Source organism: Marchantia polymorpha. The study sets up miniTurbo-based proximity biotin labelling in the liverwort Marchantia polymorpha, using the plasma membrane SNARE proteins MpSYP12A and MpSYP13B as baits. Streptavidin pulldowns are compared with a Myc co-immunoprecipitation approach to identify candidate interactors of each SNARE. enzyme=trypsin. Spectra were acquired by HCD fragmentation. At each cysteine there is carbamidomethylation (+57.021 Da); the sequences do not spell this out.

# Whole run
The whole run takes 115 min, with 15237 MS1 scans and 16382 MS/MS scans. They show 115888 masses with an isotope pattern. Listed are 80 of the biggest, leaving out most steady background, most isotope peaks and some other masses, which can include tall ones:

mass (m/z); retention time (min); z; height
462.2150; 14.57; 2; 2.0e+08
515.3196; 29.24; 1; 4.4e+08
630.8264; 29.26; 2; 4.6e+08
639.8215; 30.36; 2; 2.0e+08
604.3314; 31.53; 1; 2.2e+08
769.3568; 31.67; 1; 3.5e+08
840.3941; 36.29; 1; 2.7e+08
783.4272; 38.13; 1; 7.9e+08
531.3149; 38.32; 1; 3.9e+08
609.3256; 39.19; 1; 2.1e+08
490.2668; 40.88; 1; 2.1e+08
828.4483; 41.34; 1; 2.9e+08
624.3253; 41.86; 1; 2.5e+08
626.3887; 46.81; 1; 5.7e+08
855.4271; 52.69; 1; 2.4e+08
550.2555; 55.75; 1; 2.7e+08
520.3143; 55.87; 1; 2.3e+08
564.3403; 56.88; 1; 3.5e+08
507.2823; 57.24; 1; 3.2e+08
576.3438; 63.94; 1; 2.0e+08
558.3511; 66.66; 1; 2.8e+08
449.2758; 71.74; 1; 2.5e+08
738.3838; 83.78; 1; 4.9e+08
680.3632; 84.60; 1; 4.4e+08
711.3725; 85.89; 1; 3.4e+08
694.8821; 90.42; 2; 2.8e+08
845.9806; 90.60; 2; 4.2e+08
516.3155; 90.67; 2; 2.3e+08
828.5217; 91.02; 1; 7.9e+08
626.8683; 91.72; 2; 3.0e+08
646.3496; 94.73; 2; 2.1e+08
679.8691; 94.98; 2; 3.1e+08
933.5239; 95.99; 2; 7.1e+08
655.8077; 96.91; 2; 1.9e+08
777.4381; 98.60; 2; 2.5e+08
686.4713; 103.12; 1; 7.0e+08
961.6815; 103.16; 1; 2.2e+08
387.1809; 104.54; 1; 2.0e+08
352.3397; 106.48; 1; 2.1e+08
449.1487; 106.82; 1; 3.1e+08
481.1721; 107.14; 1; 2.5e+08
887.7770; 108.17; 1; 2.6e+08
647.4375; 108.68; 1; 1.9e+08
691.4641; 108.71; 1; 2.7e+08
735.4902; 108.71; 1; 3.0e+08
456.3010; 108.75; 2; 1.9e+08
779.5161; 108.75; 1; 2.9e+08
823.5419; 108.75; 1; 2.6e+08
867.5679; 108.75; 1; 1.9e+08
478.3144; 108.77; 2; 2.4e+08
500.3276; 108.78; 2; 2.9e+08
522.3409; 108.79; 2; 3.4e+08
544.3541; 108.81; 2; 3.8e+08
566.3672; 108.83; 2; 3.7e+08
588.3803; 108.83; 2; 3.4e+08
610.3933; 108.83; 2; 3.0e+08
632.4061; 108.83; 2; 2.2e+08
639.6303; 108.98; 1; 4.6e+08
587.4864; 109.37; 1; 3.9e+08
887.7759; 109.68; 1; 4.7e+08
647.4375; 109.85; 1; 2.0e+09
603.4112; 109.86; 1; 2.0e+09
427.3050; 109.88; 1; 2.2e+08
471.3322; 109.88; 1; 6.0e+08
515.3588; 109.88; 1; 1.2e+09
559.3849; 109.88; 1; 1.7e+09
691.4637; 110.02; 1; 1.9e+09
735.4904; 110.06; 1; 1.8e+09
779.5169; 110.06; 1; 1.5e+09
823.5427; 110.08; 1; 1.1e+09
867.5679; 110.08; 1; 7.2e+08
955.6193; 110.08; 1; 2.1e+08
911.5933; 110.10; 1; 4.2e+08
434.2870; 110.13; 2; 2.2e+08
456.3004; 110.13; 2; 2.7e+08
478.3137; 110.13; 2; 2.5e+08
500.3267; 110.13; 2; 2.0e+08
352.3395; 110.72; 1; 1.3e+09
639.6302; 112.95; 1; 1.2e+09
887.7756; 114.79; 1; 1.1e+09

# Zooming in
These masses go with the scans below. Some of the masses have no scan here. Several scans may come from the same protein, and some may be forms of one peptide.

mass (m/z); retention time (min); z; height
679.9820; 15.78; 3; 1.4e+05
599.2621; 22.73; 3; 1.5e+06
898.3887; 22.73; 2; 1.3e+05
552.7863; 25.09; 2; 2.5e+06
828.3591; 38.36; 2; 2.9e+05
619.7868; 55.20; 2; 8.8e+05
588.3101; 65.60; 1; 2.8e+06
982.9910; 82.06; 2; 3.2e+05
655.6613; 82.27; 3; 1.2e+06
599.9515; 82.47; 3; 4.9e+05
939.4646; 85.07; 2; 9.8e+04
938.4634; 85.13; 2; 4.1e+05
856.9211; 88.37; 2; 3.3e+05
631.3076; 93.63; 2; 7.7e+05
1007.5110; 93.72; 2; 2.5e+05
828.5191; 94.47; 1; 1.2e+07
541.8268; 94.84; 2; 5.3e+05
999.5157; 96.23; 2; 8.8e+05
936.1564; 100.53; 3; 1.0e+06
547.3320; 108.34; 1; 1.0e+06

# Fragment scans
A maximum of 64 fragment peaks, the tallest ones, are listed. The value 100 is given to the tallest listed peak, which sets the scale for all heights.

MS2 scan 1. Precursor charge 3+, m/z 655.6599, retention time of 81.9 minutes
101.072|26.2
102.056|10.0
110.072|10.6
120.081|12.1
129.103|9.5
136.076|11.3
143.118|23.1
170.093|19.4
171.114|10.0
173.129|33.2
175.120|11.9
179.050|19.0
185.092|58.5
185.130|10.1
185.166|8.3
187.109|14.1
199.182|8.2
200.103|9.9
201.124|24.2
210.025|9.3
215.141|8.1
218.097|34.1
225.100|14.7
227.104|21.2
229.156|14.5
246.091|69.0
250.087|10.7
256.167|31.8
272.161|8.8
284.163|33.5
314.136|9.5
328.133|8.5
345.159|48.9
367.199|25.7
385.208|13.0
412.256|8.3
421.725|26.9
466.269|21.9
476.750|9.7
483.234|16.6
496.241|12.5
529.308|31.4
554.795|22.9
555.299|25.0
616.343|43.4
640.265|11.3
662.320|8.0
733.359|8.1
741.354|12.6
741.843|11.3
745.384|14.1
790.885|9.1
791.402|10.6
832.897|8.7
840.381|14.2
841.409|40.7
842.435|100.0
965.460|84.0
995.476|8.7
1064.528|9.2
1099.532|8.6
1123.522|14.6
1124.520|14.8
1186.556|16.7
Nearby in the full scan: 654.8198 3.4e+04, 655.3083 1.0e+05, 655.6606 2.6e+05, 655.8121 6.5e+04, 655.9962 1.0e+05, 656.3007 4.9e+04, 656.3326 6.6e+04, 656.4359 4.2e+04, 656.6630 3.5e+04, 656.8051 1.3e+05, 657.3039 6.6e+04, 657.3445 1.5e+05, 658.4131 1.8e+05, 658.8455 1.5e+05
Assignment: [Acetyl]-AAVTVASHSEQPESPGLSR - confident
From: K Homology domain-containing protein (AXG93_392s1400, A0A176WRQ4)
Fragment matches:
175.120	y1
529.308	y5
616.343	y6
745.384	y7
842.435	y8
421.725	y8^2+
1099.532	y10
1186.556	y11
662.320	y12^2+
741.354	y14^2+
790.885	y15^2+
841.409	y16^2+
185.092	b2
284.163	b3
385.208	b4
995.476	b10
1123.522	b11
476.750	y9-H2O^2+
832.897	y16-NH3^2+
367.199	b4-H2O
466.269	b5-H2O
256.167	a3
143.118	AV-CO internal
171.114	AV internal
173.129	VT-CO internal
201.124	VT internal
225.100	SH internal
227.104	PE internal
272.161	AVT internal
314.136	PES internal
101.072	immonium Q
102.056	immonium E
110.072	immonium H
1124.520	b11 13C

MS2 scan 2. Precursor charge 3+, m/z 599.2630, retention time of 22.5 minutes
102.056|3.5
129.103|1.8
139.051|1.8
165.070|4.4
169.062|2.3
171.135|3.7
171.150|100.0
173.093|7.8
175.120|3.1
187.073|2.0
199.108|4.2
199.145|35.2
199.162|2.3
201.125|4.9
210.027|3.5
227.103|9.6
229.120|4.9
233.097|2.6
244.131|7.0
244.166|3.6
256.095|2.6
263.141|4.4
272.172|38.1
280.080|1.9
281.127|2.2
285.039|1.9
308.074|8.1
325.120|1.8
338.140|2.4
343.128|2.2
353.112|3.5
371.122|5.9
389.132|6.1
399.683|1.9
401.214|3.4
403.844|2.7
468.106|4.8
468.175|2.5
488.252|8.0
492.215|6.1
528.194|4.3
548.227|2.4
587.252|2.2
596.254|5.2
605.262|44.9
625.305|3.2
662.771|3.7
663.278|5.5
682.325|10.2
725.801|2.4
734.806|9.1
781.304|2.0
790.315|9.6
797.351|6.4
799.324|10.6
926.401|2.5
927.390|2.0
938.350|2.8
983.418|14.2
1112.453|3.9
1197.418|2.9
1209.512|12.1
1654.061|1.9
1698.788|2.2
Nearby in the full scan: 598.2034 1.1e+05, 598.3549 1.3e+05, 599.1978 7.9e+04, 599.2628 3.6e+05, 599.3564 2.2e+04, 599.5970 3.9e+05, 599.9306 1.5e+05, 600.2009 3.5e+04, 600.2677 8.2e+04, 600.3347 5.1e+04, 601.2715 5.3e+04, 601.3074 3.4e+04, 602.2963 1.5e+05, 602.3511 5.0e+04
Assignment: VVEGSDPEGEDGHSEPR - confident
From: K Homology domain-containing protein (AXG93_392s1400, A0A176WRQ4)
Fragment matches:
175.120	y1
272.172	y2
401.214	y3
488.252	y4
625.305	y5
682.325	y6
797.351	y7
926.401	y8
983.418	y9
492.215	y9^2+
1112.453	y10
1209.512	y11
605.262	y11^2+
662.771	y12^2+
734.806	y14^2+
799.324	y15^2+
199.145	b2
548.227	y10-NH3^2+
596.254	y11-H2O^2+
725.801	y14-H2O^2+
790.315	y15-H2O^2+
171.150	a2
169.062	EG-H2O internal
187.073	EG internal
199.108	PE-CO internal
201.125	VE-CO internal
227.103	PE internal
229.120	VE internal
389.132	EGSD internal
528.194	PEGED internal
102.056	immonium E
663.278	y12^2+ 13C

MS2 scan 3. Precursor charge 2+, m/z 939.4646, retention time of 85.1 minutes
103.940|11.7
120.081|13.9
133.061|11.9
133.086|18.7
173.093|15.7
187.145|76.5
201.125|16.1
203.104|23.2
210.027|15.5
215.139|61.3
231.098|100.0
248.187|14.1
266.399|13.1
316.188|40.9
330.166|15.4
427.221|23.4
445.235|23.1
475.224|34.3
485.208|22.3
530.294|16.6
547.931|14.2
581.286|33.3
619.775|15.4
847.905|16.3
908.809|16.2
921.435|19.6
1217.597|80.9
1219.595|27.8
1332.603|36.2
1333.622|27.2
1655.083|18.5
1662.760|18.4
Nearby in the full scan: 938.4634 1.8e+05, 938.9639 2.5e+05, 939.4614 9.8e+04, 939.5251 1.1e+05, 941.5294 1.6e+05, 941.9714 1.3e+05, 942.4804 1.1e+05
Assignment: TITEVDPSLDDSTGGQLK selected as M+2 - probable
From: 65-kDa microtubule-associated protein 2 (AXG93_1847s1320, A0A176VFN2)
Fragment matches:
1217.597	y12
1332.603	y13
215.139	b2
316.188	b3
445.235	b4
427.221	b4-H2O
187.145	a2
330.166	TEV internal

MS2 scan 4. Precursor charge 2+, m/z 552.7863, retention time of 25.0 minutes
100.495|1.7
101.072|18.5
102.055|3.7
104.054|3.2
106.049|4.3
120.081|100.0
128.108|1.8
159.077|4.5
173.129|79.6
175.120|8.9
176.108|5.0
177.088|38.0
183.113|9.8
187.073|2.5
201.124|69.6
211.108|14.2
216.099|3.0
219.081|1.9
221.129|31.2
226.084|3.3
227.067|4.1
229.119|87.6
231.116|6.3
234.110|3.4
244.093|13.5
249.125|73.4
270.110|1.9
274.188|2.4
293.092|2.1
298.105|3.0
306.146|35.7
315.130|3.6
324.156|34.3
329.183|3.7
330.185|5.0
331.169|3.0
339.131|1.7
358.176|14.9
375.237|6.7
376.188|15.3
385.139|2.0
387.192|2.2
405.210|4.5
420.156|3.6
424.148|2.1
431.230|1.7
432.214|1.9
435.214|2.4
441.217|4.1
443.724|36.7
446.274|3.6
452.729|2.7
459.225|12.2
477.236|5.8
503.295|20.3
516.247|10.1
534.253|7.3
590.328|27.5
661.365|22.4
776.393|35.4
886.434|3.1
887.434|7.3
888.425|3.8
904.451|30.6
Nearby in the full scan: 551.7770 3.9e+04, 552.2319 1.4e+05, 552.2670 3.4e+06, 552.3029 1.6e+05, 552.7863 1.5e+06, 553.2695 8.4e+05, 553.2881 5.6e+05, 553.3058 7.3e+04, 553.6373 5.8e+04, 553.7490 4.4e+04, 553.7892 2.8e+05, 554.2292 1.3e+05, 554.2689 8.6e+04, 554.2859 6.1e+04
Assignment: SIQDASGATVR - confident
From: K Homology domain-containing protein (AXG93_392s1400, A0A176WRQ4)
Fragment matches:
175.120	y1
274.188	y2
375.237	y3
446.274	y4
503.295	y5
590.328	y6
661.365	y7
776.393	y8
904.451	y9
452.729	y9^2+
201.124	b2
329.183	b3
886.434	y9-H2O
443.724	y9-H2O^2+
183.113	b2-H2O
173.129	a2
216.099	ASG internal
315.130	QDA internal
101.072	immonium Q

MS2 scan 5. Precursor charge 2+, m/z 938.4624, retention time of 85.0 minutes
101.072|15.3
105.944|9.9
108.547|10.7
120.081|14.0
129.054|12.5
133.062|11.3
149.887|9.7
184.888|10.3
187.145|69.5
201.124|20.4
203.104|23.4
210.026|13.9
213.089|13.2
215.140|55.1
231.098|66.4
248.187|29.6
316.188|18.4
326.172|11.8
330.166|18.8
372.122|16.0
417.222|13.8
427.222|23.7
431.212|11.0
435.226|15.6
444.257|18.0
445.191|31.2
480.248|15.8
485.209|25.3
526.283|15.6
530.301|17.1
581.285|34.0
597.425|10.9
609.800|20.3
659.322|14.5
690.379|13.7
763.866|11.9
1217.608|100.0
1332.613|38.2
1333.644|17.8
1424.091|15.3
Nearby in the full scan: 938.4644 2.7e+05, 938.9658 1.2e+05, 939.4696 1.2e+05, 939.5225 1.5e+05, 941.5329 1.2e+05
Assignment: TITEVDPSLDDSTGGQLK - probable
From: 65-kDa microtubule-associated protein 2 (AXG93_1847s1320, A0A176VFN2)
Fragment matches:
690.379	y7
1217.608	y12
1332.613	y13
215.140	b2
316.188	b3
659.322	b6
427.222	b4-H2O
526.283	b5-H2O
187.145	a2
330.166	TEV internal
445.191	TEVD internal
101.072	immonium Q

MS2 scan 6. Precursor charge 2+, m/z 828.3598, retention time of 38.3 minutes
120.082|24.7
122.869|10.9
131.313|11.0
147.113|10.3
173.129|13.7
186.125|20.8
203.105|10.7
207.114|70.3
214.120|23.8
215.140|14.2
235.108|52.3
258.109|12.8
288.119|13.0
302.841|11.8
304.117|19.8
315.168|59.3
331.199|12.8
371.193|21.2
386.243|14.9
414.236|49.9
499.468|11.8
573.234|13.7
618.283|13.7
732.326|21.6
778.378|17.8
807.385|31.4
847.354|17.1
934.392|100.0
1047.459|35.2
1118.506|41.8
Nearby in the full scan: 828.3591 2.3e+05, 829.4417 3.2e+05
Assignment: SFSSEALSDNDNNQK - confident
From: START domain-containing protein (AXG93_773s1490, A0A176WA50)
Fragment matches:
147.113	y1
618.283	y5
732.326	y6
847.354	y7
934.392	y8
1047.459	y9
1118.506	y10
235.108	b2
207.114	a2
288.119	SEA internal
120.082	immonium F

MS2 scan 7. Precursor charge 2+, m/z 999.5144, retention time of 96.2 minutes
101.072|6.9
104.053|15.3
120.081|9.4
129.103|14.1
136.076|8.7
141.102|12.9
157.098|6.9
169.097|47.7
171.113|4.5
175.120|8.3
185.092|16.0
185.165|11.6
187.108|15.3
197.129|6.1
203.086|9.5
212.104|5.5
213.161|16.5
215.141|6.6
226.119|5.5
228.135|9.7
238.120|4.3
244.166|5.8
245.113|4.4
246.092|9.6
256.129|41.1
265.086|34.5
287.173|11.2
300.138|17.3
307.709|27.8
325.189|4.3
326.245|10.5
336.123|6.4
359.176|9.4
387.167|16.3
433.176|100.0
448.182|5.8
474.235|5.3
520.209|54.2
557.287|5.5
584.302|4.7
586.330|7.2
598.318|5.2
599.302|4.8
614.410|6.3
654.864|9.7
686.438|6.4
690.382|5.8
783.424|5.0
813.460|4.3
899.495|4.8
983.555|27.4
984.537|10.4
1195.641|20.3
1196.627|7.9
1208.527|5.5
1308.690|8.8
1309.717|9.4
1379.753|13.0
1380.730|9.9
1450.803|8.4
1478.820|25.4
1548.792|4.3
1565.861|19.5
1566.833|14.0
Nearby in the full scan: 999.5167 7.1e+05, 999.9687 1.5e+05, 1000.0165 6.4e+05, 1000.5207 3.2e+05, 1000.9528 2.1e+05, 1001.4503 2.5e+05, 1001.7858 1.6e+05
Assignment: IVLVSAREDPDLAVSPAMD - confident
From: K Homology domain-containing protein (AXG93_392s1400, A0A176WRQ4)
Fragment matches:
265.086	y2
336.123	y3
433.176	y4
520.209	y5
213.161	b2
326.245	b3
983.555	b9
1195.641	b11
598.318	b11^2+
654.864	b12^2+
1379.753	b13
690.382	b13^2+
1478.820	b14
1565.861	b15
783.424	b15^2+
185.165	a2
141.102	PA-CO internal
157.098	SP-CO internal
169.097	PA internal
171.113	AV internal
185.092	SP internal
187.108	VS internal
203.086	AM internal
238.120	SPA-H2O internal
256.129	SPA internal
300.138	PAM internal
104.053	immonium M

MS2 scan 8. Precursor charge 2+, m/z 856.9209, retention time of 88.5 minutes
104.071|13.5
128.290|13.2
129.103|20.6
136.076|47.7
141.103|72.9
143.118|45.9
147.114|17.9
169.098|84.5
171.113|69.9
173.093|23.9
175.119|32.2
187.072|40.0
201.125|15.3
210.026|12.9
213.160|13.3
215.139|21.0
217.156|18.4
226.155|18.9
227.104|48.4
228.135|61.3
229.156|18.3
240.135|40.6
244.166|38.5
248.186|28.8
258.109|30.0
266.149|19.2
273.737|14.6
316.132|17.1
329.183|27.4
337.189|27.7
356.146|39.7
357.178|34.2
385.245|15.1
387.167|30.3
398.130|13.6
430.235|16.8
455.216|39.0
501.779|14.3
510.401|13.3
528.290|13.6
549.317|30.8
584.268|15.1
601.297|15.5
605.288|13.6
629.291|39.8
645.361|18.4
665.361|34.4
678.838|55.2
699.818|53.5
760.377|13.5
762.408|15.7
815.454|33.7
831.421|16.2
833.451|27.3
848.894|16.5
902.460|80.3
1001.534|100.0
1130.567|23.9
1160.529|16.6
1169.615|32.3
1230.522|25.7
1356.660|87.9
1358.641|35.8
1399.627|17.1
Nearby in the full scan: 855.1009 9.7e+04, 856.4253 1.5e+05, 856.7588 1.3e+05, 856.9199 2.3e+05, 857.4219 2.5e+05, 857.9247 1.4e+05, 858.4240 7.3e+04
Assignment: VAGEPEEVAADEELVR - confident
From: Clu domain-containing protein (Mp_6g08800, A0AAF6BQ08)
Fragment matches:
175.119	y1
645.361	y5
760.377	y6
831.421	y7
902.460	y8
1001.534	y9
1130.567	y10
1356.660	y12
678.838	y12^2+
171.113	b2
228.135	b3
357.178	b4
143.118	a2
329.183	a4
258.109	AGE internal
356.146	EPE internal
455.216	PEEV internal

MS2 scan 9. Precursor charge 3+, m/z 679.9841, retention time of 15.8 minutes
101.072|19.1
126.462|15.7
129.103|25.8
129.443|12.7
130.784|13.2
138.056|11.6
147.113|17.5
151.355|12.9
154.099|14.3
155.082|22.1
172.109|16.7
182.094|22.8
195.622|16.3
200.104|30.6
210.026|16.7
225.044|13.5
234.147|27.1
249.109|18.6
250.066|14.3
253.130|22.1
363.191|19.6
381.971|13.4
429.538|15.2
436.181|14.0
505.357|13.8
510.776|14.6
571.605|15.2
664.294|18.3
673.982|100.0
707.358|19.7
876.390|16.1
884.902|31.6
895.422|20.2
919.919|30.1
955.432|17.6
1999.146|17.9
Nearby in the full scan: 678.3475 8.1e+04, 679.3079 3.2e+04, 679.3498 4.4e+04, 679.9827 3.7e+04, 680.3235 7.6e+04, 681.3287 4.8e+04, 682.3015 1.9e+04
Assignment: QAASGQREEGETSSSAVESK - probable
From: Clu domain-containing protein (Mp_6g08800, A0AAF6BQ08)
Fragment matches:
147.113	y1
234.147	y2
363.191	y3
182.094	y3^2+
707.358	y7
895.422	y9
919.919	y18^2+
955.432	y19^2+
200.104	b2
129.103	y1-H2O
253.130	b3-H2O
101.072	a1
172.109	a2
673.982	prec-H2O^3+

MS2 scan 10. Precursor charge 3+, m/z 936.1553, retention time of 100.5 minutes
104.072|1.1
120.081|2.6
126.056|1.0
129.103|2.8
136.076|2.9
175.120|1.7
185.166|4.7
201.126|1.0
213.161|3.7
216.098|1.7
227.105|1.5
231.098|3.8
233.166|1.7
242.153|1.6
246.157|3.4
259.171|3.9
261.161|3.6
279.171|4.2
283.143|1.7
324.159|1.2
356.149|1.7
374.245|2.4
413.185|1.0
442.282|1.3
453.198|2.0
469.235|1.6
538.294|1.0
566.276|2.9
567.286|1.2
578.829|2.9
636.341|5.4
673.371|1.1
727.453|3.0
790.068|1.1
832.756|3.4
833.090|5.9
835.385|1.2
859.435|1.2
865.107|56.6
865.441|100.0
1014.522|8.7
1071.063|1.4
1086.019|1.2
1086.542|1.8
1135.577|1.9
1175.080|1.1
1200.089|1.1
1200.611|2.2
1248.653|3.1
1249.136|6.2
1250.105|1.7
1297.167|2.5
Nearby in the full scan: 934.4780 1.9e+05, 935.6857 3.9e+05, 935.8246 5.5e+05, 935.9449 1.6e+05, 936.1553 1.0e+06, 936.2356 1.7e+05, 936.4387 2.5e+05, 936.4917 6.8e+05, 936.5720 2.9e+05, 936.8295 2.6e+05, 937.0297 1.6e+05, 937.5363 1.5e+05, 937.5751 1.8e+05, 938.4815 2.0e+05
Assignment: VLPPEELPLCALSDDRVVEIQGEAR selected as M+1 - probable
From: K Homology domain-containing protein (AXG93_392s1400, A0A176WRQ4)
Fragment matches:
175.120	y1
246.157	y2
673.371	y6
578.829	y10^2+
636.341	y11^2+
1014.522	y18^2+
1071.063	y19^2+
1135.577	y20^2+
1200.089	y21^2+
832.756	y22^3+
1297.167	y23^2+
865.107	y23^3+
213.161	b2
185.166	a2
833.090	y22^3+ 13C
865.441	y23^3+ 13C

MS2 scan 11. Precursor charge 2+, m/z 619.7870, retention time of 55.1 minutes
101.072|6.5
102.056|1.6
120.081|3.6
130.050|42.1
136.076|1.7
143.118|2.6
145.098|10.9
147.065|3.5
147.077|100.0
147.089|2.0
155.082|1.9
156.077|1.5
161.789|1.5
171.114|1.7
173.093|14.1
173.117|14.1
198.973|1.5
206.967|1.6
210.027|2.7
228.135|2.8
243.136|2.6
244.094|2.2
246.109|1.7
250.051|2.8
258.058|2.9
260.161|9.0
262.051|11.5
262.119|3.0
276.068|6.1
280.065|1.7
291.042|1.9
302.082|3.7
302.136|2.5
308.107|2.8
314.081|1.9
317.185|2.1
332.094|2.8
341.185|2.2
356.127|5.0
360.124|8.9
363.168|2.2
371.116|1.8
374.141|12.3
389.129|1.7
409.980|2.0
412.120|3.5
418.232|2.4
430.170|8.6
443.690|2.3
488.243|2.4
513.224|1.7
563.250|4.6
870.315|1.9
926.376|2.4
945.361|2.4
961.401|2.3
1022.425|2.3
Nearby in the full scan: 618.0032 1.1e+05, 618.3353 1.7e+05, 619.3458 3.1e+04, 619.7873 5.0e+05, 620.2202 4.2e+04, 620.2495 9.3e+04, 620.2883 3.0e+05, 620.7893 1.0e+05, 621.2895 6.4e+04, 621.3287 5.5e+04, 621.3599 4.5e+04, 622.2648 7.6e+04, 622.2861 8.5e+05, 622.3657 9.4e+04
Assignment: TAENFGNSTGLQ - confident
From: Chlorophyll a-b binding protein, chloroplastic (AXG93_3457s1140, A0A176VZD6)
Fragment matches:
147.077	y1
260.161	y2
317.185	y3
418.232	y4
173.093	b2
302.136	b3
563.250	b5
130.050	y1-NH3
243.136	y2-NH3
488.243	y5-NH3
155.082	b2-H2O
961.401	b10-H2O
145.098	a2
143.118	GL-CO internal
171.114	GL internal
244.094	EN internal
246.109	STG internal
262.119	NF internal
101.072	immonium Q
102.056	immonium E
120.081	immonium F

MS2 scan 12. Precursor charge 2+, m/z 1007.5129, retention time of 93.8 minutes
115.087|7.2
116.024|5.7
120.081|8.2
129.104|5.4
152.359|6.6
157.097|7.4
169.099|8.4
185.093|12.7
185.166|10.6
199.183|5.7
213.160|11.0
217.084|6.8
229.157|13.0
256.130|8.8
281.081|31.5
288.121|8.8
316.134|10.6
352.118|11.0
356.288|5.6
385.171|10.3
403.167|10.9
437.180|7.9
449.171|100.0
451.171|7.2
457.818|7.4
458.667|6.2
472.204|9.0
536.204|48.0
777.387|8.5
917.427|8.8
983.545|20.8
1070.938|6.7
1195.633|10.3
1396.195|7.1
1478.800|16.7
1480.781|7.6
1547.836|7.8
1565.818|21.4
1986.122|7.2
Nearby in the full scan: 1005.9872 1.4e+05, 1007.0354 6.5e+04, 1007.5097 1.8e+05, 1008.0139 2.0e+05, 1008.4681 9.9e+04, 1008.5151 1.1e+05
Compared with scan 7, this peptide measures about 16.00 Da heavier. Recurring here: scan 7's b2, b9 and b11. Moved by the same mass: scan 7's y2 to 281.081, y3 to 352.118, y4 to 449.171, y5 to 536.204.
Assignment: IVLVSAREDPDLAVSPAM[Oxidation]D - probable
From: K Homology domain-containing protein (AXG93_392s1400, A0A176WRQ4)
Fragment matches:
281.081	y2
352.118	y3
449.171	y4
536.204	y5
213.160	b2
983.545	b9
1195.633	b11
217.084	y2-CH4SO
288.121	y3-CH4SO
385.171	y4-CH4SO
472.204	y5-CH4SO
1547.836	b15-H2O
185.166	a2
157.097	SP-CO internal
169.099	PA internal
185.093	SP internal
256.130	SPA internal
316.134	PAM[Oxidation] internal
403.167	SPAM[Oxidation] internal

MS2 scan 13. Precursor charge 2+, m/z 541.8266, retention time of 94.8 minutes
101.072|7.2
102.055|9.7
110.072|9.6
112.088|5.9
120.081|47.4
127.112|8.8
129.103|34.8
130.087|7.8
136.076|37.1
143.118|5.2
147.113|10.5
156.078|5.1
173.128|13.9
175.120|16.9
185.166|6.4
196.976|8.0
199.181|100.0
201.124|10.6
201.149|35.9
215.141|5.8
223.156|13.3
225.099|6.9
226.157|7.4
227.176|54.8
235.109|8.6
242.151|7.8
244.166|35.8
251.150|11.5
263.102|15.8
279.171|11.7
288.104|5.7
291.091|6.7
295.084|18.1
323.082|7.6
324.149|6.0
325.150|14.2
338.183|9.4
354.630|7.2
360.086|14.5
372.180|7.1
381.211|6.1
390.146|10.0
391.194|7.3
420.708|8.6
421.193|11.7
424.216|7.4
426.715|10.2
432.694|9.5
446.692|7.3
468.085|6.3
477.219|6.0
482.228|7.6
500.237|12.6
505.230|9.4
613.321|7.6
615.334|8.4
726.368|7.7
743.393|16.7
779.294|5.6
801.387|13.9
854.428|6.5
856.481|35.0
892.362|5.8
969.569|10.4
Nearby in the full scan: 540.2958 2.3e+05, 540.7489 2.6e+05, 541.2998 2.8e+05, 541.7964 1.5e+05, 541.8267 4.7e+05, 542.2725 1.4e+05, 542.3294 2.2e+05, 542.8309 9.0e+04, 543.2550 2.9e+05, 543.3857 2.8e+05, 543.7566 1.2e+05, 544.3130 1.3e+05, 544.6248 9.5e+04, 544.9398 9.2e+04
Assignment: ILLQEELPK - confident
From: Clu domain-containing protein (Mp_6g08800, A0AAF6BQ08)
Fragment matches:
147.113	y1
244.166	y2
615.334	y5
743.393	y6
856.481	y7
969.569	y8
227.176	b2
129.103	y1-H2O
130.087	y1-NH3
226.157	y2-H2O
726.368	y6-NH3
199.181	a2
372.180	EEL internal
500.237	LQEE internal
101.072	immonium Q
102.055	immonium E

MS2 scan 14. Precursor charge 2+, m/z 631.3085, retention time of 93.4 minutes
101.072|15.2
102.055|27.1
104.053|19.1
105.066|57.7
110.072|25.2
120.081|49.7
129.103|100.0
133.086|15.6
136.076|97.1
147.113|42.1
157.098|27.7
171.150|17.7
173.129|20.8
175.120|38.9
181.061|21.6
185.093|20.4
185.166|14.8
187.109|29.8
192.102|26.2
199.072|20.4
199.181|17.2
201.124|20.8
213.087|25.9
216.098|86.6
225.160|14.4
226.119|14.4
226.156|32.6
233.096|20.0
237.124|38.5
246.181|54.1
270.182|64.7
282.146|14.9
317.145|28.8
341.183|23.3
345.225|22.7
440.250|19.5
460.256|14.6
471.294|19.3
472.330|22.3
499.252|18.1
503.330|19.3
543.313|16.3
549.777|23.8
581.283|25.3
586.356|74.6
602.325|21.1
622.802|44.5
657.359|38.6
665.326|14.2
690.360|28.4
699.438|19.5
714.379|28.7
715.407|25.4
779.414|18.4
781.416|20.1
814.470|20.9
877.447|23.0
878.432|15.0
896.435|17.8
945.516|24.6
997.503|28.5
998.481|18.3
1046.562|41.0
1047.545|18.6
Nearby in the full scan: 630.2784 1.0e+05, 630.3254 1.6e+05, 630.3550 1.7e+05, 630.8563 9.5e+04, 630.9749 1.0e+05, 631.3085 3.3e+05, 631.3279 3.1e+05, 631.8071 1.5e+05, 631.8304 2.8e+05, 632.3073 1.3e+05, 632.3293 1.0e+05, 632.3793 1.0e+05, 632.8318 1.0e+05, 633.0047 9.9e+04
Assignment: YTTDYDKLSR - confident
From: Chlorophyll a-b binding protein, chloroplastic (AXG93_3457s1140, A0A176VZD6)
Fragment matches:
175.120	y1
503.330	y4
781.416	y6
896.435	y7
997.503	y8
499.252	y8^2+
549.777	y9^2+
878.432	y7-H2O
237.124	a2
622.802	prec-NH3^2+
136.076	immonium Y

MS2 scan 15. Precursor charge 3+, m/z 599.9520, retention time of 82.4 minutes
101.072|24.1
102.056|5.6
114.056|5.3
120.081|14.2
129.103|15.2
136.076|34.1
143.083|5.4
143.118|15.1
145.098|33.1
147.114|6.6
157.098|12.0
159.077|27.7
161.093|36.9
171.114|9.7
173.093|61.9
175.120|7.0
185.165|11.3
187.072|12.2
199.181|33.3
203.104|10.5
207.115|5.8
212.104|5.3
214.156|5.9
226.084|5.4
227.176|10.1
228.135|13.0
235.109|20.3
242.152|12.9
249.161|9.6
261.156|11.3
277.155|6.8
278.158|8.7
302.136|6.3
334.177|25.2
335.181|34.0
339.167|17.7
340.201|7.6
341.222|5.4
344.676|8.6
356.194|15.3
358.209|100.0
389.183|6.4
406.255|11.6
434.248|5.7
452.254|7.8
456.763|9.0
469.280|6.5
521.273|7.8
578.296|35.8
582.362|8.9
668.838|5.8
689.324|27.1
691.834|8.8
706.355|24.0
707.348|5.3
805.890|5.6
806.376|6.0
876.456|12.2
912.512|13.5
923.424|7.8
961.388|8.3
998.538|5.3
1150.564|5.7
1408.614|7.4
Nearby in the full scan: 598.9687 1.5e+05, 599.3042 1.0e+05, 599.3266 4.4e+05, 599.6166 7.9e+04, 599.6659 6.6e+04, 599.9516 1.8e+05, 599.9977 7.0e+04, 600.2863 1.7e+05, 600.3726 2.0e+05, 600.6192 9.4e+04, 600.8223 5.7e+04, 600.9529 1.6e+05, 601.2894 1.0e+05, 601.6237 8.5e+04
Compared with scan 11, the neutral mass is about 559.27 Da heavier. Recurring here: that scan's b2 and b3. Moved by the same mass: that scan's y1 to 706.355 (y7 here), y3 to 876.456 (y9 here).
Assignment: TAENFGNSTGLQGYPGGK - confident
From: Chlorophyll a-b binding protein, chloroplastic (AXG93_3457s1140, A0A176VZD6)
Fragment matches:
147.114	y1
261.156	y3
358.209	y4
521.273	y5
578.296	y6
706.355	y7
876.456	y9
691.834	y14^2+
173.093	b2
302.136	b3
129.103	y1-H2O
340.201	y4-H2O
689.324	y7-NH3
145.098	a2
143.118	GL-CO internal
159.077	TG internal
171.114	GL internal
212.104	PGG internal
214.156	LQ-CO internal
242.152	LQ internal
356.194	GLQG internal
101.072	immonium Q
102.056	immonium E
120.081	immonium F
136.076	immonium Y

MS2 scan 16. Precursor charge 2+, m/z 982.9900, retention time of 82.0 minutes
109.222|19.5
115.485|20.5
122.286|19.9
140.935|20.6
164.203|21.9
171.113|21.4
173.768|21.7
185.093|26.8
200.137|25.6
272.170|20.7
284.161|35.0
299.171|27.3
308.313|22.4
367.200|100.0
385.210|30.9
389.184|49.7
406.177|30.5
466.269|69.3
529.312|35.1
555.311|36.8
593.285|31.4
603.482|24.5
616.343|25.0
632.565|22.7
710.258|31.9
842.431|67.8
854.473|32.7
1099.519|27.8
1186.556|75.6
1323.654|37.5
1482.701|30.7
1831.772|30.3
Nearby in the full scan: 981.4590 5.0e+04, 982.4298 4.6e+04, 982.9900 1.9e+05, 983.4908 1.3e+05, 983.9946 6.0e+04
The same neutral mass as scan 1, at another charge and at about the same time. Recurring here: scan 1's b2, b3, b4, y5, y6, y8, y10 and y11.
Assignment: [Acetyl]-AAVTVASHSEQPESPGLSR - confident
From: K Homology domain-containing protein (AXG93_392s1400, A0A176WRQ4)
Fragment matches:
529.312	y5
616.343	y6
842.431	y8
1099.519	y10
1186.556	y11
1323.654	y12
185.093	b2
284.161	b3
385.210	b4
555.311	b6
367.200	b4-H2O
466.269	b5-H2O
171.113	AV internal

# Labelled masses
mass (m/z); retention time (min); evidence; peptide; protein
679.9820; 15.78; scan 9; QAASGQREEGETSSSAVESK; Clu domain-containing protein (A0AAF6BQ08)
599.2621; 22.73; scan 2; VVEGSDPEGEDGHSEPR; K Homology domain-containing protein (A0A176WRQ4)
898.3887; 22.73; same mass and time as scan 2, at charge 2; VVEGSDPEGEDGHSEPR; K Homology domain-containing protein (A0A176WRQ4)
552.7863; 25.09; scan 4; SIQDASGATVR; K Homology domain-containing protein (A0A176WRQ4)
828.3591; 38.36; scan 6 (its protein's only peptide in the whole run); SFSSEALSDNDNNQK; START domain-containing protein (A0A176WA50) (rests on one peptide)
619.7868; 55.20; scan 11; TAENFGNSTGLQ; Chlorophyll a-b binding protein, chloroplastic (A0A176VZD6)
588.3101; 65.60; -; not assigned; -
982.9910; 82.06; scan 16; [Acetyl]-AAVTVASHSEQPESPGLSR; K Homology domain-containing protein (A0A176WRQ4)
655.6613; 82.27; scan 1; [Acetyl]-AAVTVASHSEQPESPGLSR; K Homology domain-containing protein (A0A176WRQ4)
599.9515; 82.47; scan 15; TAENFGNSTGLQGYPGGK; Chlorophyll a-b binding protein, chloroplastic (A0A176VZD6)
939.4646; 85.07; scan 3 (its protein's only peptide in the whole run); TITEVDPSLDDSTGGQLK selected as M+2; 65-kDa microtubule-associated protein 2 (A0A176VFN2) (rests on one peptide)
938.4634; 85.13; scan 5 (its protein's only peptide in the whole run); TITEVDPSLDDSTGGQLK; 65-kDa microtubule-associated protein 2 (A0A176VFN2) (rests on one peptide)
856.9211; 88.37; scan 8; VAGEPEEVAADEELVR; Clu domain-containing protein (A0AAF6BQ08)
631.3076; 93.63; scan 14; YTTDYDKLSR; Chlorophyll a-b binding protein, chloroplastic (A0A176VZD6)
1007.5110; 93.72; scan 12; IVLVSAREDPDLAVSPAM[Oxidation]D; K Homology domain-containing protein (A0A176WRQ4)
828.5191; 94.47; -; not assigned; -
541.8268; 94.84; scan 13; ILLQEELPK; Clu domain-containing protein (A0AAF6BQ08)
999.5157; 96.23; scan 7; IVLVSAREDPDLAVSPAMD; K Homology domain-containing protein (A0A176WRQ4)
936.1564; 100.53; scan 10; VLPPEELPLCALSDDRVVEIQGEAR selected as M+1; K Homology domain-containing protein (A0A176WRQ4)
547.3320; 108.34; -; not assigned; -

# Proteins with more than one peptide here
- Scans 1, 2, 4, 7, 10, 12 and 16: 5 peptides of K Homology domain-containing protein (AXG93_392s1400, A0A176WRQ4). These scans cover residues 20-38, 120-138, 147-163 and 193-228 of its 480 residues.
- Scans 8, 9 and 13: 3 peptides of Clu domain-containing protein (Mp_6g08800, A0AAF6BQ08). These scans cover residues 216-235, 759-767 and 780-795 of its 1500 residues.
- Scans 11, 14 and 15: 3 peptides of Chlorophyll a-b binding protein, chloroplastic (AXG93_3457s1140, A0A176VZD6). These scans cover residues 192-209 and 225-234 of its 269 residues.